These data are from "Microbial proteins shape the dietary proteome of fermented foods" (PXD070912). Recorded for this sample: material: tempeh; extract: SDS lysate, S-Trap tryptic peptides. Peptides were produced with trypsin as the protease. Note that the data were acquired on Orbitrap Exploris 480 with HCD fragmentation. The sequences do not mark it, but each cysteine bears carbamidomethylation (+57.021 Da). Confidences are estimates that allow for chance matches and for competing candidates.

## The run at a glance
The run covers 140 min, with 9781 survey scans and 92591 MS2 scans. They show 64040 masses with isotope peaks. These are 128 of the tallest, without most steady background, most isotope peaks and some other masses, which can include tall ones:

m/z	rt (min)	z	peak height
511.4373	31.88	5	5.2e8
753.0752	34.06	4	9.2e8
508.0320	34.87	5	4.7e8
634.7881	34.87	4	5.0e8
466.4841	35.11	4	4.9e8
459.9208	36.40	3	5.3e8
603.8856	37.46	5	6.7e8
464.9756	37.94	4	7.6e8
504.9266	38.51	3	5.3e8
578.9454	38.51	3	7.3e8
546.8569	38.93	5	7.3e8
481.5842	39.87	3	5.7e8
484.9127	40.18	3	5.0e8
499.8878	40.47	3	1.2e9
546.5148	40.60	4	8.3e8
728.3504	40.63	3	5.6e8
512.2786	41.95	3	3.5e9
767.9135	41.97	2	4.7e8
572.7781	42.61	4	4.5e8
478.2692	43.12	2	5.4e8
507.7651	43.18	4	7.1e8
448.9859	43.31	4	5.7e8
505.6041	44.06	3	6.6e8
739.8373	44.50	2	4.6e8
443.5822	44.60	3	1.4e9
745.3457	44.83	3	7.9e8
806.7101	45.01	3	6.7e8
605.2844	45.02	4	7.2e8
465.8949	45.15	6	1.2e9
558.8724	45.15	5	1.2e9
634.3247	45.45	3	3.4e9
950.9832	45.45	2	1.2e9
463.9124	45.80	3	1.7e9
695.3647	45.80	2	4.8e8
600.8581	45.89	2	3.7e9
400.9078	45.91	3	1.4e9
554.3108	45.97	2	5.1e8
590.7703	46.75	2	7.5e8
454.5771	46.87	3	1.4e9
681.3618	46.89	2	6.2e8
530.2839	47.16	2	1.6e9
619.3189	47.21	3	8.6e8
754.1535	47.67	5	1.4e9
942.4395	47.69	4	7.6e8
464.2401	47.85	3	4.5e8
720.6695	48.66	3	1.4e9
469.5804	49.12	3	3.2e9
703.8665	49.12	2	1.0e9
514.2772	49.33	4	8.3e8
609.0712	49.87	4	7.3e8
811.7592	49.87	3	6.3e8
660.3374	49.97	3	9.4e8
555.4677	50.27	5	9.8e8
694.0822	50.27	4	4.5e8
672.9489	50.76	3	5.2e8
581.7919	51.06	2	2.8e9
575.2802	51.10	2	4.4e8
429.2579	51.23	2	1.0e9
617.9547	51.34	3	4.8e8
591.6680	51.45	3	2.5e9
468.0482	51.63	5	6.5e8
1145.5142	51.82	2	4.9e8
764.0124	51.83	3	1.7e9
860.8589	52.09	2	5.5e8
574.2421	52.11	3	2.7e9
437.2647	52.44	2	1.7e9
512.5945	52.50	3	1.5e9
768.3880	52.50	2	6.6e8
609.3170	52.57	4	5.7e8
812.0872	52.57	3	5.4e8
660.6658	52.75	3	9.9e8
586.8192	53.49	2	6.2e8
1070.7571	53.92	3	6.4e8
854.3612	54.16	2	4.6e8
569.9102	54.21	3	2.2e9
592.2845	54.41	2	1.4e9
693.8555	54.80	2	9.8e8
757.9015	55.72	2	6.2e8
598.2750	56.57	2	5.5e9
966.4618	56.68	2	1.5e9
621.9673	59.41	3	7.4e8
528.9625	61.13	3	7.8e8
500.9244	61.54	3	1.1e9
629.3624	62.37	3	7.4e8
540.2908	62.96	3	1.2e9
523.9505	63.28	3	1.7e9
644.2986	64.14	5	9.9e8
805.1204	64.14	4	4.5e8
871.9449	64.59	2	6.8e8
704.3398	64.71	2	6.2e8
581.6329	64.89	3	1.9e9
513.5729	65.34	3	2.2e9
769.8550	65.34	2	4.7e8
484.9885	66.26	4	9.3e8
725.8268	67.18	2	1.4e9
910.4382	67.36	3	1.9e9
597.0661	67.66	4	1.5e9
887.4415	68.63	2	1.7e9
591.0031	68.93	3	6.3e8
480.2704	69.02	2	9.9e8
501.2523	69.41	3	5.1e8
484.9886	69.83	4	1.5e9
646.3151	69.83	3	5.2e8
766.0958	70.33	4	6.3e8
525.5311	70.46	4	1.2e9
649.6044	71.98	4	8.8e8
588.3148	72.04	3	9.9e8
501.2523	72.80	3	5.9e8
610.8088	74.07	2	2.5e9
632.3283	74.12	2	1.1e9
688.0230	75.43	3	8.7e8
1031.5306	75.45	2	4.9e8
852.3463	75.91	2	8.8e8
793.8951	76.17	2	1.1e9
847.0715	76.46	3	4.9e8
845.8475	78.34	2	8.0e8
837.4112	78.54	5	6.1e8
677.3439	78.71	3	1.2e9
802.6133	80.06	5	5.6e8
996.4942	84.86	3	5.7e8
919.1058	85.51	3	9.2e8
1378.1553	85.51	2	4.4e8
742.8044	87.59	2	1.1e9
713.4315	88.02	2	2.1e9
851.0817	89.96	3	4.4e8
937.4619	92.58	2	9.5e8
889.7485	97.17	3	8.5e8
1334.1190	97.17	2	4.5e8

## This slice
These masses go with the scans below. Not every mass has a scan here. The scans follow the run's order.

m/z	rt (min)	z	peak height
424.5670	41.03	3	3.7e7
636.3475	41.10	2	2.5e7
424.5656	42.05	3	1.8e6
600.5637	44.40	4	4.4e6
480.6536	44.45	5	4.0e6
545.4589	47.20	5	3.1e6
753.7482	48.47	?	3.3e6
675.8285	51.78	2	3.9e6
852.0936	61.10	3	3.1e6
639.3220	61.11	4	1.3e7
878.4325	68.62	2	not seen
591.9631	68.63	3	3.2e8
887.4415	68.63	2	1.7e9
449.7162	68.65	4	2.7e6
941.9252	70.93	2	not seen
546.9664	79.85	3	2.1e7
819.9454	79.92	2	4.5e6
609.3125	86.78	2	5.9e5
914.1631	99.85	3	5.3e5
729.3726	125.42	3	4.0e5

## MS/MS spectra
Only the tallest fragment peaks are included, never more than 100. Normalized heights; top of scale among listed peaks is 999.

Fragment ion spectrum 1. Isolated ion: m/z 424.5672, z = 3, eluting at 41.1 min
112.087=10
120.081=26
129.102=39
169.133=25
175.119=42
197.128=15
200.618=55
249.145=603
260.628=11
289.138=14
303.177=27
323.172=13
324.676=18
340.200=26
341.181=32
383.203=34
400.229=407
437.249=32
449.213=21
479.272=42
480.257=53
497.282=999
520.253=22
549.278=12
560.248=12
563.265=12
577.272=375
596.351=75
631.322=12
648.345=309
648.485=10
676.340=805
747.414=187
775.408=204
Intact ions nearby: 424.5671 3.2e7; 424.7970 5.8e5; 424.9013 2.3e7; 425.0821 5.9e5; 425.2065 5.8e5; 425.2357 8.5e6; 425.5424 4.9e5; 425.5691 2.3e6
Likeliest peptide: RYEAGVVPPGAR [near certain]
Fragment annotation: y1 (175.119), y3 (303.177), y4 (400.229), y4^2+ (200.618), y5 (497.282), y5^2+ (249.145), y6 (596.351), b3 (449.213), b4 (520.253), b4^2+ (260.628), b5 (577.272), b5^2+ (289.138), b6 (676.340), b7 (775.408), y4-17 (383.203), y5-17 (480.257), b5-17 (560.248), a5 (549.278), a6 (648.345), a7 (747.414), internal-VP-28 (169.133), internal-VP (197.128), internal-PPGA (323.172), immonium R-17 (112.087)

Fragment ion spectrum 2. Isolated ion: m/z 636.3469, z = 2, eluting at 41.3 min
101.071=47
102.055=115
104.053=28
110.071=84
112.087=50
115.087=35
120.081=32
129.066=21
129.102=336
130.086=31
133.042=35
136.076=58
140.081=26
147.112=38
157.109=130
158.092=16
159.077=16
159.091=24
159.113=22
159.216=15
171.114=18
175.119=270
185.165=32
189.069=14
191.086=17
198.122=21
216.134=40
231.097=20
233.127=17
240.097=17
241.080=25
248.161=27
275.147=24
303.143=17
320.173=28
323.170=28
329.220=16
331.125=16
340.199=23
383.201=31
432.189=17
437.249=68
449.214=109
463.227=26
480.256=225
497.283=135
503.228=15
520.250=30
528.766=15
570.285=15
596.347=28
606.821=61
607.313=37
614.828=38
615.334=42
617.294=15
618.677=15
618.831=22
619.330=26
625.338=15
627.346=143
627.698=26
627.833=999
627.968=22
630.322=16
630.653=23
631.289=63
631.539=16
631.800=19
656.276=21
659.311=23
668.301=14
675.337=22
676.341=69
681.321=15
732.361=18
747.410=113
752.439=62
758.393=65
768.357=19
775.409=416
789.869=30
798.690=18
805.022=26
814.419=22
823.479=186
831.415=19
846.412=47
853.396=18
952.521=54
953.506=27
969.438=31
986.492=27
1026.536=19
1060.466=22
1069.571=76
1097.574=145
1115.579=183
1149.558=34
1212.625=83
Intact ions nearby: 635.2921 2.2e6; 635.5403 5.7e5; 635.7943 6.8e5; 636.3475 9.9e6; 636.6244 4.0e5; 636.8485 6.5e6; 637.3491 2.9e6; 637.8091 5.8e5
The same neutral mass as scan 1, at another charge and at about the same time. The peaks in common include scan 1's b3, b4, b6, b7, y1, y5 and y6.
Likeliest peptide: RYEAGVVPPGAR [near certain]
Fragment annotation: y1 (175.119), y5 (497.283), y6 (596.347), y8 (752.439), y9 (823.479), y10 (952.521), y11 (1115.579), b2 (320.173), b3 (449.214), b4 (520.250), b6 (676.341), b7 (775.409), b10 (1026.536), b11 (1097.574), y1-18 (157.109), y1-17 (158.092), y4-17 (383.201), y5-17 (480.256), b2-17 (303.143), b3-17 (432.189), b4-17 (503.228), b6-17 (659.311), a7 (747.410), a11 (1069.571), precursor-18^2+ (627.346), precursor-17^2+ (627.833), internal-AG-28 (101.071), internal-AG (129.066), internal-PPGA (323.170), immonium E (102.055), immonium R-17 (112.087), immonium Y (136.076)

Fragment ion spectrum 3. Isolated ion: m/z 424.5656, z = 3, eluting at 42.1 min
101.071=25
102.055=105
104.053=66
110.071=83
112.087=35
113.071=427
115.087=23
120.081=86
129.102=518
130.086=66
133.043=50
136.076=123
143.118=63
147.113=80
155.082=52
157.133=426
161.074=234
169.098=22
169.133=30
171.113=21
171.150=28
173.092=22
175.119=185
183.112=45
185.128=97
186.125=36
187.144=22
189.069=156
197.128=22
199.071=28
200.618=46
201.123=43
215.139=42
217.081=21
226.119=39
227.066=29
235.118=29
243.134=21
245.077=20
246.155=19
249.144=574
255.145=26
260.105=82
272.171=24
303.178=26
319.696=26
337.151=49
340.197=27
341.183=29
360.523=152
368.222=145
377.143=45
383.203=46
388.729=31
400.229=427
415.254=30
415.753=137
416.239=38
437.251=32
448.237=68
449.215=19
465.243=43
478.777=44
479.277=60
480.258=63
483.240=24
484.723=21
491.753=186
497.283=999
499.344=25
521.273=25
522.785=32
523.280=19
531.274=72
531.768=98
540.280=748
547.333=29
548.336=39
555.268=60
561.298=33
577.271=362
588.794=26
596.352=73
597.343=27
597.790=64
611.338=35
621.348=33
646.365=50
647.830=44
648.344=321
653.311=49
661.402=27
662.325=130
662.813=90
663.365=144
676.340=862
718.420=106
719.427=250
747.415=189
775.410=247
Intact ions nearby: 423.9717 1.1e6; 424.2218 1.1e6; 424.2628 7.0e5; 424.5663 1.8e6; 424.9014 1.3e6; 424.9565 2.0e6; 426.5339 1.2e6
The same neutral mass as scan 2, in a different charge state. Shared peaks include that scan's b3, b6, b7, y1, y5 and y6.
Likeliest peptide: RYEAGVVPPGAR [near certain]
Fragment annotation: y1 (175.119), y2 (246.155), y3 (303.178), y4 (400.229), y4^2+ (200.618), y5 (497.283), y5^2+ (249.144), y6 (596.352), b3 (449.215), b5 (577.271), b6 (676.340), b7 (775.410), y4-17 (383.203), y5-17 (480.258), b11-18^2+ (540.280), a6 (648.344), a7 (747.415), internal-PG (155.082), internal-VP-28 (169.133), internal-VP (197.128), internal-PGA (226.119), immonium E (102.055), immonium R-17 (112.087), immonium Y (136.076)

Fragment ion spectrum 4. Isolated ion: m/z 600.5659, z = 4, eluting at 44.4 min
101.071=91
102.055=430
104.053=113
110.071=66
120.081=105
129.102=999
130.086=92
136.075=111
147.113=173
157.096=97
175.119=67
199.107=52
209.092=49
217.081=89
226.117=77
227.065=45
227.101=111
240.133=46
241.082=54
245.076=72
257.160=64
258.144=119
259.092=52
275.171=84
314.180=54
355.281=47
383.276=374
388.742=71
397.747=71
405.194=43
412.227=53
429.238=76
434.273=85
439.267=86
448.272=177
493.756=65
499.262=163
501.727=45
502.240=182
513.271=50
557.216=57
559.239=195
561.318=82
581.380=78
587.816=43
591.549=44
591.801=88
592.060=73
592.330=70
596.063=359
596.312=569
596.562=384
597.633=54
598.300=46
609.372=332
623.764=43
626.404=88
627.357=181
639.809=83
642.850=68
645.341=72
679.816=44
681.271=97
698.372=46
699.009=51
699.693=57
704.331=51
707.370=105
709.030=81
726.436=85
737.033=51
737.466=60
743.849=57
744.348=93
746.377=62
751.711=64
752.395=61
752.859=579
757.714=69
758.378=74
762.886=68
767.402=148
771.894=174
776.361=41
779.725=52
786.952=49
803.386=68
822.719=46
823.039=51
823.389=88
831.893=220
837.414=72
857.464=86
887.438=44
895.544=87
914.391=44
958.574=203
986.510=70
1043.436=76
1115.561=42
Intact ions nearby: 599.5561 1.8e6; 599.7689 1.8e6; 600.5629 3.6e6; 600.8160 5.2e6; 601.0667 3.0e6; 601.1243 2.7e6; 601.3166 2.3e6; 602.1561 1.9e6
Likeliest peptide: RLLPEKGTPEYEEMVKSHQK [near certain]
Fragment annotation: y1 (147.113), y2 (275.171), y3 (412.227), y4 (499.262), y5 (627.357), y5^2+ (314.180), y7 (857.464), y7^2+ (429.238), y8 (986.510), y8^2+ (493.756), y9 (1115.561), y10^2+ (639.809), y11^2+ (704.331), y12^2+ (752.859), y12^3+ (502.240), y13^2+ (803.386), y14^2+ (831.893), y15^3+ (597.633), b3 (383.276), b5 (609.372), b6 (737.466), b7^2+ (397.747), b8 (895.544), b8^2+ (448.272), b10^2+ (561.318), b11^2+ (642.850), b12^2+ (707.370), b13^2+ (771.894), b14^2+ (837.414), b18^3+ (709.030), b19^3+ (751.711), y1-18 (129.102), y1-17 (130.086), y2-18 (257.160), y2-17 (258.144), y12-18^2+ (743.849), y12-17^2+ (744.348), b7-18^2+ (388.742), b8-18^2+ (439.267), b12-18^2+ (698.372), b13-18^2+ (762.886), a3 (355.281), a5 (581.380), precursor-18^4+ (596.063), precursor-17^4+ (596.312), internal-TP (199.107), internal-PE-18 (209.092), internal-PE (227.101), internal-EE-18 (241.082), internal-EE (259.092), immonium Q (101.071), immonium E (102.055), immonium M (104.053), immonium H (110.071), immonium Y (136.075), precursor-17^4+ isotope (596.562)

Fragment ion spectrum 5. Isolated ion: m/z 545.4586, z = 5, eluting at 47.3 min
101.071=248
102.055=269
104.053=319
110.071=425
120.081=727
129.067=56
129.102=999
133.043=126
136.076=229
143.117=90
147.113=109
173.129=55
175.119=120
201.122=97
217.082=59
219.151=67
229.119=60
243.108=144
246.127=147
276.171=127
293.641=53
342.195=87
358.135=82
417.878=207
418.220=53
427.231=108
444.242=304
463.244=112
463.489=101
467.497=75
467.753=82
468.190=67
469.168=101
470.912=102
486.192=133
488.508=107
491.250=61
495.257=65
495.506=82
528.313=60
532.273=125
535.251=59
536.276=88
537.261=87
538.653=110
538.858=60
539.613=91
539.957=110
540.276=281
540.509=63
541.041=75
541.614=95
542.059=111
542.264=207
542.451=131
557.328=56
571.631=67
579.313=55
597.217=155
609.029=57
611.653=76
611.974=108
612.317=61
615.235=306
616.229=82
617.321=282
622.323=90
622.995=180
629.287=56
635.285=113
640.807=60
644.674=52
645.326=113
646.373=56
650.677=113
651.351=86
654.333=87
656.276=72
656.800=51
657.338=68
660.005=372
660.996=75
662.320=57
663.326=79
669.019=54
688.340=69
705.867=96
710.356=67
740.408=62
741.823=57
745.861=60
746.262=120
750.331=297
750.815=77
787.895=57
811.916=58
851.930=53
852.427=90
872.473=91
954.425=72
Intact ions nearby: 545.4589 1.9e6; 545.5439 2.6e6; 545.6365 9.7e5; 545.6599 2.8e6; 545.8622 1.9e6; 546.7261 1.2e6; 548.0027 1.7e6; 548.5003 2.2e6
Likeliest peptide: FKVEVHKNNQGGFHLNQMEQDHS [near certain]
Fragment annotation: y2 (243.108), y3 (358.135), y4 (486.192), y5 (615.235), y13^2+ (750.331), b2 (276.171), b6 (740.408), b14^2+ (811.916), b14^3+ (541.614), b15^3+ (579.313), b16^3+ (617.321), b17^3+ (660.005), y4-18 (468.190), y4-17 (469.168), y5-18 (597.217), b9-17^2+ (540.276), precursor-17^5+ (542.059), immonium Q (101.071), immonium E (102.055), immonium M (104.053), immonium H (110.071), immonium F (120.081), precursor-17^5+ isotope (542.264)

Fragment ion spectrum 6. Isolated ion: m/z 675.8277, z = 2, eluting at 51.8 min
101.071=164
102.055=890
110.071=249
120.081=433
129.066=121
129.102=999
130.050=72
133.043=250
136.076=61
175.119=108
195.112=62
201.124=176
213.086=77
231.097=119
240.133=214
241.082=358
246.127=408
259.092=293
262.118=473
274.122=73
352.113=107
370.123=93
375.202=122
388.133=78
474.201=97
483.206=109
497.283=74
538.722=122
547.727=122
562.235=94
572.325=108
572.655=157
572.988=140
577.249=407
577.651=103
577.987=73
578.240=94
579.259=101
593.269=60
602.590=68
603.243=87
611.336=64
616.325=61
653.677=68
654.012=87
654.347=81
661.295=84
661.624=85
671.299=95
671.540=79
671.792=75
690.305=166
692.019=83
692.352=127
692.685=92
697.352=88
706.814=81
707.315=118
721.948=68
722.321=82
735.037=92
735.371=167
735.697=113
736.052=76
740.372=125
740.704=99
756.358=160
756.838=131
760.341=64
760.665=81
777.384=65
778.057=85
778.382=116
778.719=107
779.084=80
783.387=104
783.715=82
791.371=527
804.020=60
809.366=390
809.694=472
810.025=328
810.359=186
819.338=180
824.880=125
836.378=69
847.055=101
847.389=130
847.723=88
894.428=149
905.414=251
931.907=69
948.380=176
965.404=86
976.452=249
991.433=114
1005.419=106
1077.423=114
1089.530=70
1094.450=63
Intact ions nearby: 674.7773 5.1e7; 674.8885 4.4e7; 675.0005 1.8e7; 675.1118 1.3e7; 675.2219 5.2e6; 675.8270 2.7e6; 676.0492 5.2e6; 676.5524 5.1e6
Likeliest peptide: FNIANPTTGCQK [very likely]
Fragment annotation: y5 (593.269), y7 (791.371), y8 (905.414), y9 (976.452), y10 (1089.530), b2 (262.118), b3 (375.202), y1-18 (129.102), b7-18 (740.372), immonium Q (101.071), immonium F (120.081), immonium C(cam) (133.043)

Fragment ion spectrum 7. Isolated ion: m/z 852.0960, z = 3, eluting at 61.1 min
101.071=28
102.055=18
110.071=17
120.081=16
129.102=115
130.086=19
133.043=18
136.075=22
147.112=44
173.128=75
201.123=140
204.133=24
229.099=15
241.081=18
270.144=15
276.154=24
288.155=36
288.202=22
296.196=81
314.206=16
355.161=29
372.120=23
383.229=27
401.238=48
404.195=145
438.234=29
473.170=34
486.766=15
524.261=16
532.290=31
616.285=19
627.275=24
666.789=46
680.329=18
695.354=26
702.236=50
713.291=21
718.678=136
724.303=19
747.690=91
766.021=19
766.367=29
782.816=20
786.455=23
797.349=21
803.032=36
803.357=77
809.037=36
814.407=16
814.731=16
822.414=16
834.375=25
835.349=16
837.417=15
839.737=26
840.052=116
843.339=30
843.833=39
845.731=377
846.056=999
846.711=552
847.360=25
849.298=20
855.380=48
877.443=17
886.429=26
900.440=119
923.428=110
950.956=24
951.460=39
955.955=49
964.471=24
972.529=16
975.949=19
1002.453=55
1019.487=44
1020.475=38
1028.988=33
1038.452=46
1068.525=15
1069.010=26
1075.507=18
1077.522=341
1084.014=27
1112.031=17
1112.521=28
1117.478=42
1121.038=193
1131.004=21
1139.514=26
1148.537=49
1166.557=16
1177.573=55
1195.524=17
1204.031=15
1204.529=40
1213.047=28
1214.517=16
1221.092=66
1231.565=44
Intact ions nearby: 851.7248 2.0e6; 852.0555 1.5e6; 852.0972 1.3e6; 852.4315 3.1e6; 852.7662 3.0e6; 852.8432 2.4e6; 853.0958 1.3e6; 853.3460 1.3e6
Likeliest peptide: ISISPEQPTHANLKDPICDAYGK [very likely]
Fragment annotation: y1 (147.112), y2 (204.133), y4 (438.234), y6 (713.291), y8 (923.428), y9 (1038.452), y10 (1166.557), y16^2+ (900.440), y17^2+ (964.471), y18^2+ (1028.988), y19^2+ (1077.522), y20^2+ (1121.038), y20^3+ (747.690), y21^2+ (1177.573), y22^2+ (1221.092), b2 (201.123), b3 (314.206), b4 (401.238), y1-18 (129.102), y1-17 (130.086), y10-18 (1148.537), y17-17^2+ (955.955), y18-17^2+ (1020.475), y19-17^2+ (1069.010), y20-18^2+ (1112.031), y20-17^2+ (1112.521), b3-18 (296.196), b4-18 (383.229), a2 (173.128), internal-SIS-18 (270.144), internal-SIS (288.155), internal-PEQ (355.161), immonium Q (101.071), immonium E (102.055), immonium H (110.071), immonium C(cam) (133.043), immonium Y (136.075)

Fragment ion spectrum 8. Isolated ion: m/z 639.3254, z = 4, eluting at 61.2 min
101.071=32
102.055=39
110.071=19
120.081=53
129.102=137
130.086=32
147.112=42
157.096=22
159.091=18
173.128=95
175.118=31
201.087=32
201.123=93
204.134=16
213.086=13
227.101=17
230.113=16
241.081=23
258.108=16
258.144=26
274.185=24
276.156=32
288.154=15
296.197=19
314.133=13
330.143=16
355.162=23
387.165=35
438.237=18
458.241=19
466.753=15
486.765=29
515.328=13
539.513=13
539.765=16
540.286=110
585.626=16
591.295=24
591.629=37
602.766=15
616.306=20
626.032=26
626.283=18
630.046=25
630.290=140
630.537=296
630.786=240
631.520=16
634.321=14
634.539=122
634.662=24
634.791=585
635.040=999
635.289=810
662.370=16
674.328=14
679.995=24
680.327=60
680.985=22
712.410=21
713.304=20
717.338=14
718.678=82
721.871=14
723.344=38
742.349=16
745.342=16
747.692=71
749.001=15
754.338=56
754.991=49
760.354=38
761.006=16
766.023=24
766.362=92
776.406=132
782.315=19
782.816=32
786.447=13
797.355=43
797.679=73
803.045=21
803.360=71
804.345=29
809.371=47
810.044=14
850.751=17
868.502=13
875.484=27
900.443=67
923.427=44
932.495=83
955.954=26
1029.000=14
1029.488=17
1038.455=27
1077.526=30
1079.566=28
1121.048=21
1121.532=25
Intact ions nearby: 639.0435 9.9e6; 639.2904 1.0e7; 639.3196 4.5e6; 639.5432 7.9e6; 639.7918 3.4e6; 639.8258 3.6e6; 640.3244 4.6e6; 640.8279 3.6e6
Same neutral mass as scan 7, in a different charge state and at about the same time. The peaks in common include scan 7's y6, y8, y9, y16^2+, y18^2+, y19^2+, y20^2+ and y20^3+.
Likeliest peptide: ISISPEQPTHANLKDPICDAYGK [very likely]
Fragment annotation: y1 (147.112), y2 (204.134), y4 (438.237), y6 (713.304), y8 (923.427), y9 (1038.455), y16^2+ (900.443), y18^2+ (1029.000), y19^2+ (1077.526), y19^3+ (718.678), y20^2+ (1121.048), y20^3+ (747.692), b2 (201.123), y1-18 (129.102), y1-17 (130.086), y17-17^2+ (955.954), b3-18 (296.197), a2 (173.128), immonium Q (101.071), immonium E (102.055), immonium H (110.071)

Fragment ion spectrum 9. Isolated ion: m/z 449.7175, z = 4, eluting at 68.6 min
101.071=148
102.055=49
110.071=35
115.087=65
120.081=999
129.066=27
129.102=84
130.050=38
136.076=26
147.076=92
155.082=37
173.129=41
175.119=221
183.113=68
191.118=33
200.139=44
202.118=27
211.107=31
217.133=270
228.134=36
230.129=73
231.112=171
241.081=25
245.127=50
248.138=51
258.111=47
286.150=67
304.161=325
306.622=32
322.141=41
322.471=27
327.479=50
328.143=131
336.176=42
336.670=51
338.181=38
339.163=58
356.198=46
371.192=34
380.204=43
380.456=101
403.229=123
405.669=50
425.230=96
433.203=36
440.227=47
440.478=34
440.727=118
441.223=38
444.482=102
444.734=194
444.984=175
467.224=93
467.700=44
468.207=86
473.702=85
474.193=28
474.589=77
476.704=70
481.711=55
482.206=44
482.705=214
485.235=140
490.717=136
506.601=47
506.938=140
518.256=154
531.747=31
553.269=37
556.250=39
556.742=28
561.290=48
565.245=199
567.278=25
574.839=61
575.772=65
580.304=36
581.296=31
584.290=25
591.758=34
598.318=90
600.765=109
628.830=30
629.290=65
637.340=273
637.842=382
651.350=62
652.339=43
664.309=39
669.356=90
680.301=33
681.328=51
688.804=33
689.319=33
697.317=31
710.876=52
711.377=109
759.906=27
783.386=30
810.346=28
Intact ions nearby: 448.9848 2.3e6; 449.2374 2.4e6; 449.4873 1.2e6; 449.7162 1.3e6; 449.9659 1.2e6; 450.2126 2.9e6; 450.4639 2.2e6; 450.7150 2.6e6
Likeliest peptide: QVQELAFPGSAQDVER with a sodium ion in place of a proton (+21.982 Da); the site is not settled [very likely]
Fragment annotation: y1 (175.119), y2 (304.161), y3 (403.229), y3^2+ (202.118), b2 (228.134), b4 (485.235), b5 (598.318), b6 (669.356), y2-18 (286.150), y9-17^2+ (482.206), b2-17 (211.107), b3-18 (338.181), b3-17 (339.163), b4-18 (467.224), b4-17 (468.207), b5-18 (580.304), b5-17 (581.296), b6-18 (651.350), a1 (101.071), a2 (200.139), internal-QEL (371.192), immonium E (102.055), immonium F (120.081)

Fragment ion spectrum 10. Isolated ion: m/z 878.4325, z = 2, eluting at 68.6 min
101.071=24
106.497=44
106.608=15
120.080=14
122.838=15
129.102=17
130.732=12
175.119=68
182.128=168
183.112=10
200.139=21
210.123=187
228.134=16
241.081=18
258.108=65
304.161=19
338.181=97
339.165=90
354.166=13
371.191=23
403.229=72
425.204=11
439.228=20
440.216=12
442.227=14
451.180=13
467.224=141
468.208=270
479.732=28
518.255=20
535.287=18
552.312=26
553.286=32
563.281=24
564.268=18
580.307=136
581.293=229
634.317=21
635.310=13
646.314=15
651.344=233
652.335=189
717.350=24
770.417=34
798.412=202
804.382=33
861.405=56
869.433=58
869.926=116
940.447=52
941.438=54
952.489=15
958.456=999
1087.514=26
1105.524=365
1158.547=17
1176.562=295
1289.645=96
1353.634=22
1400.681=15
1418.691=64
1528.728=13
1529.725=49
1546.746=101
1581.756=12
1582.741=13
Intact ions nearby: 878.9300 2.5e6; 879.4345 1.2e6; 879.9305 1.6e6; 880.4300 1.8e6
Relative to scan 9, this peptide measures about 39.99 Da lighter. Recurring here: that scan's b2, y1, y2 and y3.
Likeliest peptide: QVQE[-18.0106]LAFPGSAQDVER [toss-up]
Fragment annotation: y1 (175.119), y2 (304.161), y3 (403.229), y4 (518.255), y5 (646.314), y6 (717.350), y7 (804.382), y8 (861.405), y9 (958.456), y9^2+ (479.732), y10 (1105.524), y11 (1176.562), y12 (1289.645), y13 (1400.681), y14 (1528.728), b2 (228.134), b4 (467.224), b5 (580.307), b6 (651.344), b7 (798.412), b9 (952.489), b13 (1353.634), b15 (1581.756), y9-18 (940.447), y9-17 (941.438), y10-18 (1087.514), y11-18 (1158.547), b2-18 (210.123), b3-18 (338.181), b3-17 (339.165), b5-17 (563.281), b6-17 (634.317), a1 (101.071), a2 (200.139), a4 (439.228), a5 (552.312), a7 (770.417), precursor-18^2+ (869.433), precursor-17^2+ (869.926), immonium F (120.080)

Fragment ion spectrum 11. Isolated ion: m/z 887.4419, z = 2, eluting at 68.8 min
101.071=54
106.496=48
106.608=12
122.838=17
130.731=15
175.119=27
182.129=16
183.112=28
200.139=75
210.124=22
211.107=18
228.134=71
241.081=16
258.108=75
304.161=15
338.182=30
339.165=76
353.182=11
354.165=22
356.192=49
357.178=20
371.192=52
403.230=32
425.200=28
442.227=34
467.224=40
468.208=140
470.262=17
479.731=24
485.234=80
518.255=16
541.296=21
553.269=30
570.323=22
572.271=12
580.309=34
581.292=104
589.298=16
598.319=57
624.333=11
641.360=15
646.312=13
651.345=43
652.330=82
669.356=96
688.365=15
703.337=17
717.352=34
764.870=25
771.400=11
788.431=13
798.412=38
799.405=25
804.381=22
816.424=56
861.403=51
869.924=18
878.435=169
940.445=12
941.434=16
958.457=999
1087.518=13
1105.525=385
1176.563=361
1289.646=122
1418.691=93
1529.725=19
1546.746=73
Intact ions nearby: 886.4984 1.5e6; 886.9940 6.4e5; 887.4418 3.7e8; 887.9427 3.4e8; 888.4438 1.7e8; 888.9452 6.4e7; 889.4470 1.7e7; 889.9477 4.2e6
Compared with scan 9, this peptide measures about 21.97 Da lighter. Recurring here: scan 9's b2, b4, b5, b6, y1, y2 and y3.
Likeliest peptide: QVQELAFPGSAQDVER [near certain]
Fragment annotation: y1 (175.119), y2 (304.161), y3 (403.230), y4 (518.255), y5 (646.312), y6 (717.352), y7 (804.381), y8 (861.403), y9 (958.457), y9^2+ (479.731), y10 (1105.525), y10^2+ (553.269), y11 (1176.563), y12 (1289.646), y13 (1418.691), y14 (1546.746), b2 (228.134), b3 (356.192), b4 (485.234), b5 (598.319), b6 (669.356), b7 (816.424), y9-18 (940.445), y9-17 (941.434), y10-18 (1087.518), y14-17 (1529.725), y14-18^2+ (764.870), b2-18 (210.124), b2-17 (211.107), b3-18 (338.182), b3-17 (339.165), b4-18 (467.224), b4-17 (468.208), b5-18 (580.309), b5-17 (581.292), b6-18 (651.345), b6-17 (652.330), b7-18 (798.412), b7-17 (799.405), a1 (101.071), a2 (200.139), a5 (570.323), a6 (641.360), a7 (788.431), precursor-18^2+ (878.435), internal-QE (258.108), internal-QEL-18 (353.182), internal-VQE (357.178), internal-QEL (371.192), internal-QELA (442.227), internal-VQEL (470.262)

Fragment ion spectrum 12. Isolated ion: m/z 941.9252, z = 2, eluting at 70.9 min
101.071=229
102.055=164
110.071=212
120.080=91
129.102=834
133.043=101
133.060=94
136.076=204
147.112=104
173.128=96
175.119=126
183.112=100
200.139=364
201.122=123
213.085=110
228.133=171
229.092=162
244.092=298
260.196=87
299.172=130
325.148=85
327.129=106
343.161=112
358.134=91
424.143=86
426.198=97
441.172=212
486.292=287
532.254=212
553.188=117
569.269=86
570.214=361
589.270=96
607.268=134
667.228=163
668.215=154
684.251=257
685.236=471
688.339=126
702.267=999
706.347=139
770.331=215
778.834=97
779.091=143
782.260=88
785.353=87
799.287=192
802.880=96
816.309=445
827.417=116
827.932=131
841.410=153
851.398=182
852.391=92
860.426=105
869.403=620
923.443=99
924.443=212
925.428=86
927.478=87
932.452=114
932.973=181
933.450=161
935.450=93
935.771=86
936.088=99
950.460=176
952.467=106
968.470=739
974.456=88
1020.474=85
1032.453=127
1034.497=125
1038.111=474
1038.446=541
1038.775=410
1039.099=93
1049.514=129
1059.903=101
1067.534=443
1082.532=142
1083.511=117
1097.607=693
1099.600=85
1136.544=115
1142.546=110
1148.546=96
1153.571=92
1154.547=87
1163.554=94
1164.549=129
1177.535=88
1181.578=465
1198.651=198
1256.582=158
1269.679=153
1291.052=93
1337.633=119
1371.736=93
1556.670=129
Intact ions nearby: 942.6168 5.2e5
Likeliest peptide: VPSGTTYYVVNPDNNEN [very likely]
Fragment annotation: y1 (133.060), y6 (702.267), y7 (816.309), b7 (706.347), b8 (869.403), b9 (968.470), b10 (1067.534), b11 (1181.578), y2-18 (244.092), y3-18 (358.134), y6-18 (684.251), y6-17 (685.236), y7-17 (799.287), b8-18 (851.398), b9-18 (950.460), b10-18 (1049.514), b11-17 (1164.549), a8 (841.410), internal-NPD (327.129), internal-PSGT (343.161), internal-YYV (426.198), internal-NPDN (441.172), internal-PDNNE (570.214), internal-PSGTTY (607.268), immonium E (102.055), immonium Y (136.076)

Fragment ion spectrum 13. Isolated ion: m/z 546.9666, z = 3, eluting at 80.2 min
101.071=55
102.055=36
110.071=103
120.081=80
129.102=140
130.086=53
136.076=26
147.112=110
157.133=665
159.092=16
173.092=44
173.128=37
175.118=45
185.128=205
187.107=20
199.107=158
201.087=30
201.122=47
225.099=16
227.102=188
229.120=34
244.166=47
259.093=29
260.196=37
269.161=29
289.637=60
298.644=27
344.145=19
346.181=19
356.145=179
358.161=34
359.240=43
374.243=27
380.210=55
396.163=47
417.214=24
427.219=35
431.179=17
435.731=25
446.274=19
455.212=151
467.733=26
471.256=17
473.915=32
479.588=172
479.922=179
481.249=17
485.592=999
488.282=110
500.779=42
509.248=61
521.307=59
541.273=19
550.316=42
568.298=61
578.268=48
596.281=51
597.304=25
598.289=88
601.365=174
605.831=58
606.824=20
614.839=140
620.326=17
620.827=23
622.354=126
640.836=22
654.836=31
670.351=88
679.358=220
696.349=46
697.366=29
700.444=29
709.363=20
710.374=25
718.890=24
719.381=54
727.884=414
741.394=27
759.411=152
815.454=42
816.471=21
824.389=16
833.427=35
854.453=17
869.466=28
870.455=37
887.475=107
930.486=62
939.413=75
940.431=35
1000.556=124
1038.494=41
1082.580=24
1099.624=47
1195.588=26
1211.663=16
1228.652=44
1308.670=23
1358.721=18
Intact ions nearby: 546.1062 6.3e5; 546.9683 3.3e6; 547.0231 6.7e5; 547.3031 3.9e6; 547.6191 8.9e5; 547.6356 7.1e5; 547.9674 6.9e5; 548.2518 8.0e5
Likeliest peptide: ALPEEVIQHTFNLK [near certain]
Fragment annotation: y1 (147.112), y2 (260.196), y3 (374.243), y4 (521.307), y5 (622.354), y6 (759.411), y6^2+ (380.210), y7 (887.475), y8 (1000.556), y8^2+ (500.779), y9 (1099.624), y9^2+ (550.316), y10^2+ (614.839), y11^2+ (679.358), y12^2+ (727.884), y12^3+ (485.592), b2 (185.128), y1-18 (129.102), y1-17 (130.086), y7-18 (869.466), y7-17^2+ (435.731), y10-18^2+ (605.831), y11-18^2+ (670.351), a2 (157.133), internal-PE-28 (199.107), internal-PE (227.102), internal-EE (259.093), internal-PEE (356.145), internal-EEV (358.161), internal-PEEV (455.212), internal-PEEVI (568.298), immonium Q (101.071), immonium E (102.055), immonium H (110.071), immonium F (120.081)

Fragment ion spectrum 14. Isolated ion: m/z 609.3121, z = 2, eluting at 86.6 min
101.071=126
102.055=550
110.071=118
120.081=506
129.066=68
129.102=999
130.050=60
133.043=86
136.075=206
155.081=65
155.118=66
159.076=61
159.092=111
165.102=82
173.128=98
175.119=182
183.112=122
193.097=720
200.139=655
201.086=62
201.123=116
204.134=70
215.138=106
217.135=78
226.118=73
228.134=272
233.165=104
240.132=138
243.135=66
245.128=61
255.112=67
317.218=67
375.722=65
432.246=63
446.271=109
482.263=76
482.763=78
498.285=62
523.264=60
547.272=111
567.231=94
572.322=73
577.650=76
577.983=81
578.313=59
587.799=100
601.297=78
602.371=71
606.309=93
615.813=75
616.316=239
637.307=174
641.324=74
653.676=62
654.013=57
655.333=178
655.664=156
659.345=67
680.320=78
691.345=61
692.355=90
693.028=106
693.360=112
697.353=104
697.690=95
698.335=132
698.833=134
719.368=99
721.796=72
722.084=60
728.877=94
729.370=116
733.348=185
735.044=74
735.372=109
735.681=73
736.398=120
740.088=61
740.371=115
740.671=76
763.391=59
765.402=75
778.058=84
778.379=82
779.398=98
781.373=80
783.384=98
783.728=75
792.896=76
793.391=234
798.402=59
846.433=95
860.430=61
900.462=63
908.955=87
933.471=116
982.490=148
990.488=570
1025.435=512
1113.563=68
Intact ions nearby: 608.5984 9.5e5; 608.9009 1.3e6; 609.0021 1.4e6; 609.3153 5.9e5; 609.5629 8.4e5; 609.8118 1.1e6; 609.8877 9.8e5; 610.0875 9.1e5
Likeliest peptide: NLGSLWDDLGK [near certain]
Fragment annotation: y2 (204.134), y3 (317.218), y4 (432.246), y5 (547.272), y6 (733.348), y7 (846.433), y8 (933.471), y9 (990.488), b2 (228.134), y1-18 (129.102), a2 (200.139), immonium W (159.092)

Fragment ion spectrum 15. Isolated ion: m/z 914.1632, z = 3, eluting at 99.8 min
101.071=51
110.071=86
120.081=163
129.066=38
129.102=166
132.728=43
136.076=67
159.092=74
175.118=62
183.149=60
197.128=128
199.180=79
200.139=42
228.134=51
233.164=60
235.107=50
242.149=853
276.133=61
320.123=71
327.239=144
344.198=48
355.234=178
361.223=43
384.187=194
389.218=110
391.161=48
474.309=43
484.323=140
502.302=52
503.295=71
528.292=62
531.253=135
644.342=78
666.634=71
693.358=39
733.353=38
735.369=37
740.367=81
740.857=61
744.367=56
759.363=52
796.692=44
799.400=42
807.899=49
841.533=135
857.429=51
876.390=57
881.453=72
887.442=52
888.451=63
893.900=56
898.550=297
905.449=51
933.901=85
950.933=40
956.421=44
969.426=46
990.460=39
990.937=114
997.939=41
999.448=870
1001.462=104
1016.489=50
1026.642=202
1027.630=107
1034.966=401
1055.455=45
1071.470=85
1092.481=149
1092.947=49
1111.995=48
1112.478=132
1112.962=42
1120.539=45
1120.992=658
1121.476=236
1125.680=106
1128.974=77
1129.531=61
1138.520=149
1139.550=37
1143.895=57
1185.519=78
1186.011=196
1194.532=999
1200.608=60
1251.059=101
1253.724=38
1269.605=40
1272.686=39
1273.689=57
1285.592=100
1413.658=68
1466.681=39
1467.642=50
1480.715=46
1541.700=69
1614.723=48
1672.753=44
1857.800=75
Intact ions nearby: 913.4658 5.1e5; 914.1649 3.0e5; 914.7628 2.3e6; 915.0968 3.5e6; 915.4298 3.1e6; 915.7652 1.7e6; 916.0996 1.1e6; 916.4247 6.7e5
Likeliest peptide: VKAGDSSLEELANATQVQGPFLPIVR at M+1 [very likely]
Fragment annotation: y1 (175.118), y4 (484.323), y7 (841.533), y8 (898.550), y10 (1125.680), y11 (1253.724), b9 (887.442), b10 (1016.489), b12 (1200.608), b14^2+ (693.358), b16^2+ (807.899), b17^2+ (857.429), b10-17 (999.448), b15-17^2+ (735.369), b16-17^2+ (799.400), immonium Q (101.071), immonium F (120.081), b9 isotope (888.451)

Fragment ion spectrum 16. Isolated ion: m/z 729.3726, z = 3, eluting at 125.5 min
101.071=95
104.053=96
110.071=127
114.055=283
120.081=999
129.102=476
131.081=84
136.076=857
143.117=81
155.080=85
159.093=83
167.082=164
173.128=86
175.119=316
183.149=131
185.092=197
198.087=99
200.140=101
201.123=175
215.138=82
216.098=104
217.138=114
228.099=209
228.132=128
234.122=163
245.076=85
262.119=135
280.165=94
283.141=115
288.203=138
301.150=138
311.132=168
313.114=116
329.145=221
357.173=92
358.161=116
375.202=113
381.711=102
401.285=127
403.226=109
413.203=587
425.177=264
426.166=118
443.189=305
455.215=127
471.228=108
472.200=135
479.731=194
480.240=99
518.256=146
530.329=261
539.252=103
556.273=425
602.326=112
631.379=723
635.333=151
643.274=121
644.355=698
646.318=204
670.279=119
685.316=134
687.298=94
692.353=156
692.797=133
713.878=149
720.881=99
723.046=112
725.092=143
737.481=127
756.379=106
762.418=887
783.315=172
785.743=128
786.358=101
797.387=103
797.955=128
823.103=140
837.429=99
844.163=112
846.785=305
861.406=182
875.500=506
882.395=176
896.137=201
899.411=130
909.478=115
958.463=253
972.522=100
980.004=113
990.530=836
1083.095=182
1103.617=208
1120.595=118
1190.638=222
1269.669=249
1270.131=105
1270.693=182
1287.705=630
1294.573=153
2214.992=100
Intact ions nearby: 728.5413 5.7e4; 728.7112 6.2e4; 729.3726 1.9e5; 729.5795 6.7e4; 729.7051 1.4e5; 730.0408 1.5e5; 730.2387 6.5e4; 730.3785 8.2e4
Likeliest peptide: [+42.0106]-ANTNLEDVPSLDLMTELLR [near certain]
Fragment annotation: y1 (175.119), y2 (288.203), y3 (401.285), y4 (530.329), y5 (631.379), y6 (762.418), y6^2+ (381.711), y7 (875.500), y8 (990.530), y9 (1103.617), y10 (1190.638), y11 (1287.705), y11^2+ (644.355), y17^2+ (980.004), b1 (114.055), b2 (228.099), b3 (329.145), b4 (443.189), b5 (556.273), b6 (685.316), b8 (899.411), y8-18 (972.522), b3-18 (311.132), b4-18 (425.177), b4-17 (426.166), b5-17 (539.252), b7-17 (783.315), b8-17 (882.395), b12-17 (1294.573), a3 (301.150), internal-PS-18 (167.082), internal-SL-28 (173.128), internal-PS (185.092), internal-NT-18 (198.087), internal-NL-28 (200.140), internal-SL (201.123), internal-NT (216.098), internal-NL (228.132), internal-ED (245.076), internal-LED (358.161), internal-PSLD (413.203), internal-NLED (472.200), immonium M (104.053)

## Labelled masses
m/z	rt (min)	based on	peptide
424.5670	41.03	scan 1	RYEAGVVPPGAR
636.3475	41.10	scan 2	RYEAGVVPPGAR
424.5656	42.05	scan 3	RYEAGVVPPGAR
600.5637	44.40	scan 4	RLLPEKGTPEYEEMVKSHQK
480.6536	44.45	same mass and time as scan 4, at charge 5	RLLPEKGTPEYEEMVKSHQK
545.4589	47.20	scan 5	FKVEVHKNNQGGFHLNQMEQDHS
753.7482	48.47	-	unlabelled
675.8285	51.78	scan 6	FNIANPTTGCQK
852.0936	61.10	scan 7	ISISPEQPTHANLKDPICDAYGK
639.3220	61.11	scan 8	ISISPEQPTHANLKDPICDAYGK
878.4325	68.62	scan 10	QVQE[-18.0106]LAFPGSAQDVER (uncertain)
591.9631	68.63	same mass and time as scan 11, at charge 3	QVQELAFPGSAQDVER
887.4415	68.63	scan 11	QVQELAFPGSAQDVER
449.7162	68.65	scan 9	QVQELAFPGSAQDVER with a sodium ion in place of a proton (+21.982 Da); the site is not settled
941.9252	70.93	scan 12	VPSGTTYYVVNPDNNEN
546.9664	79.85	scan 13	ALPEEVIQHTFNLK
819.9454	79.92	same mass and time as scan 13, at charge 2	ALPEEVIQHTFNLK
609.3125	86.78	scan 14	NLGSLWDDLGK
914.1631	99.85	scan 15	VKAGDSSLEELANATQVQGPFLPIVR at M+1
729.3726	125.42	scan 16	[+42.0106]-ANTNLEDVPSLDLMTELLR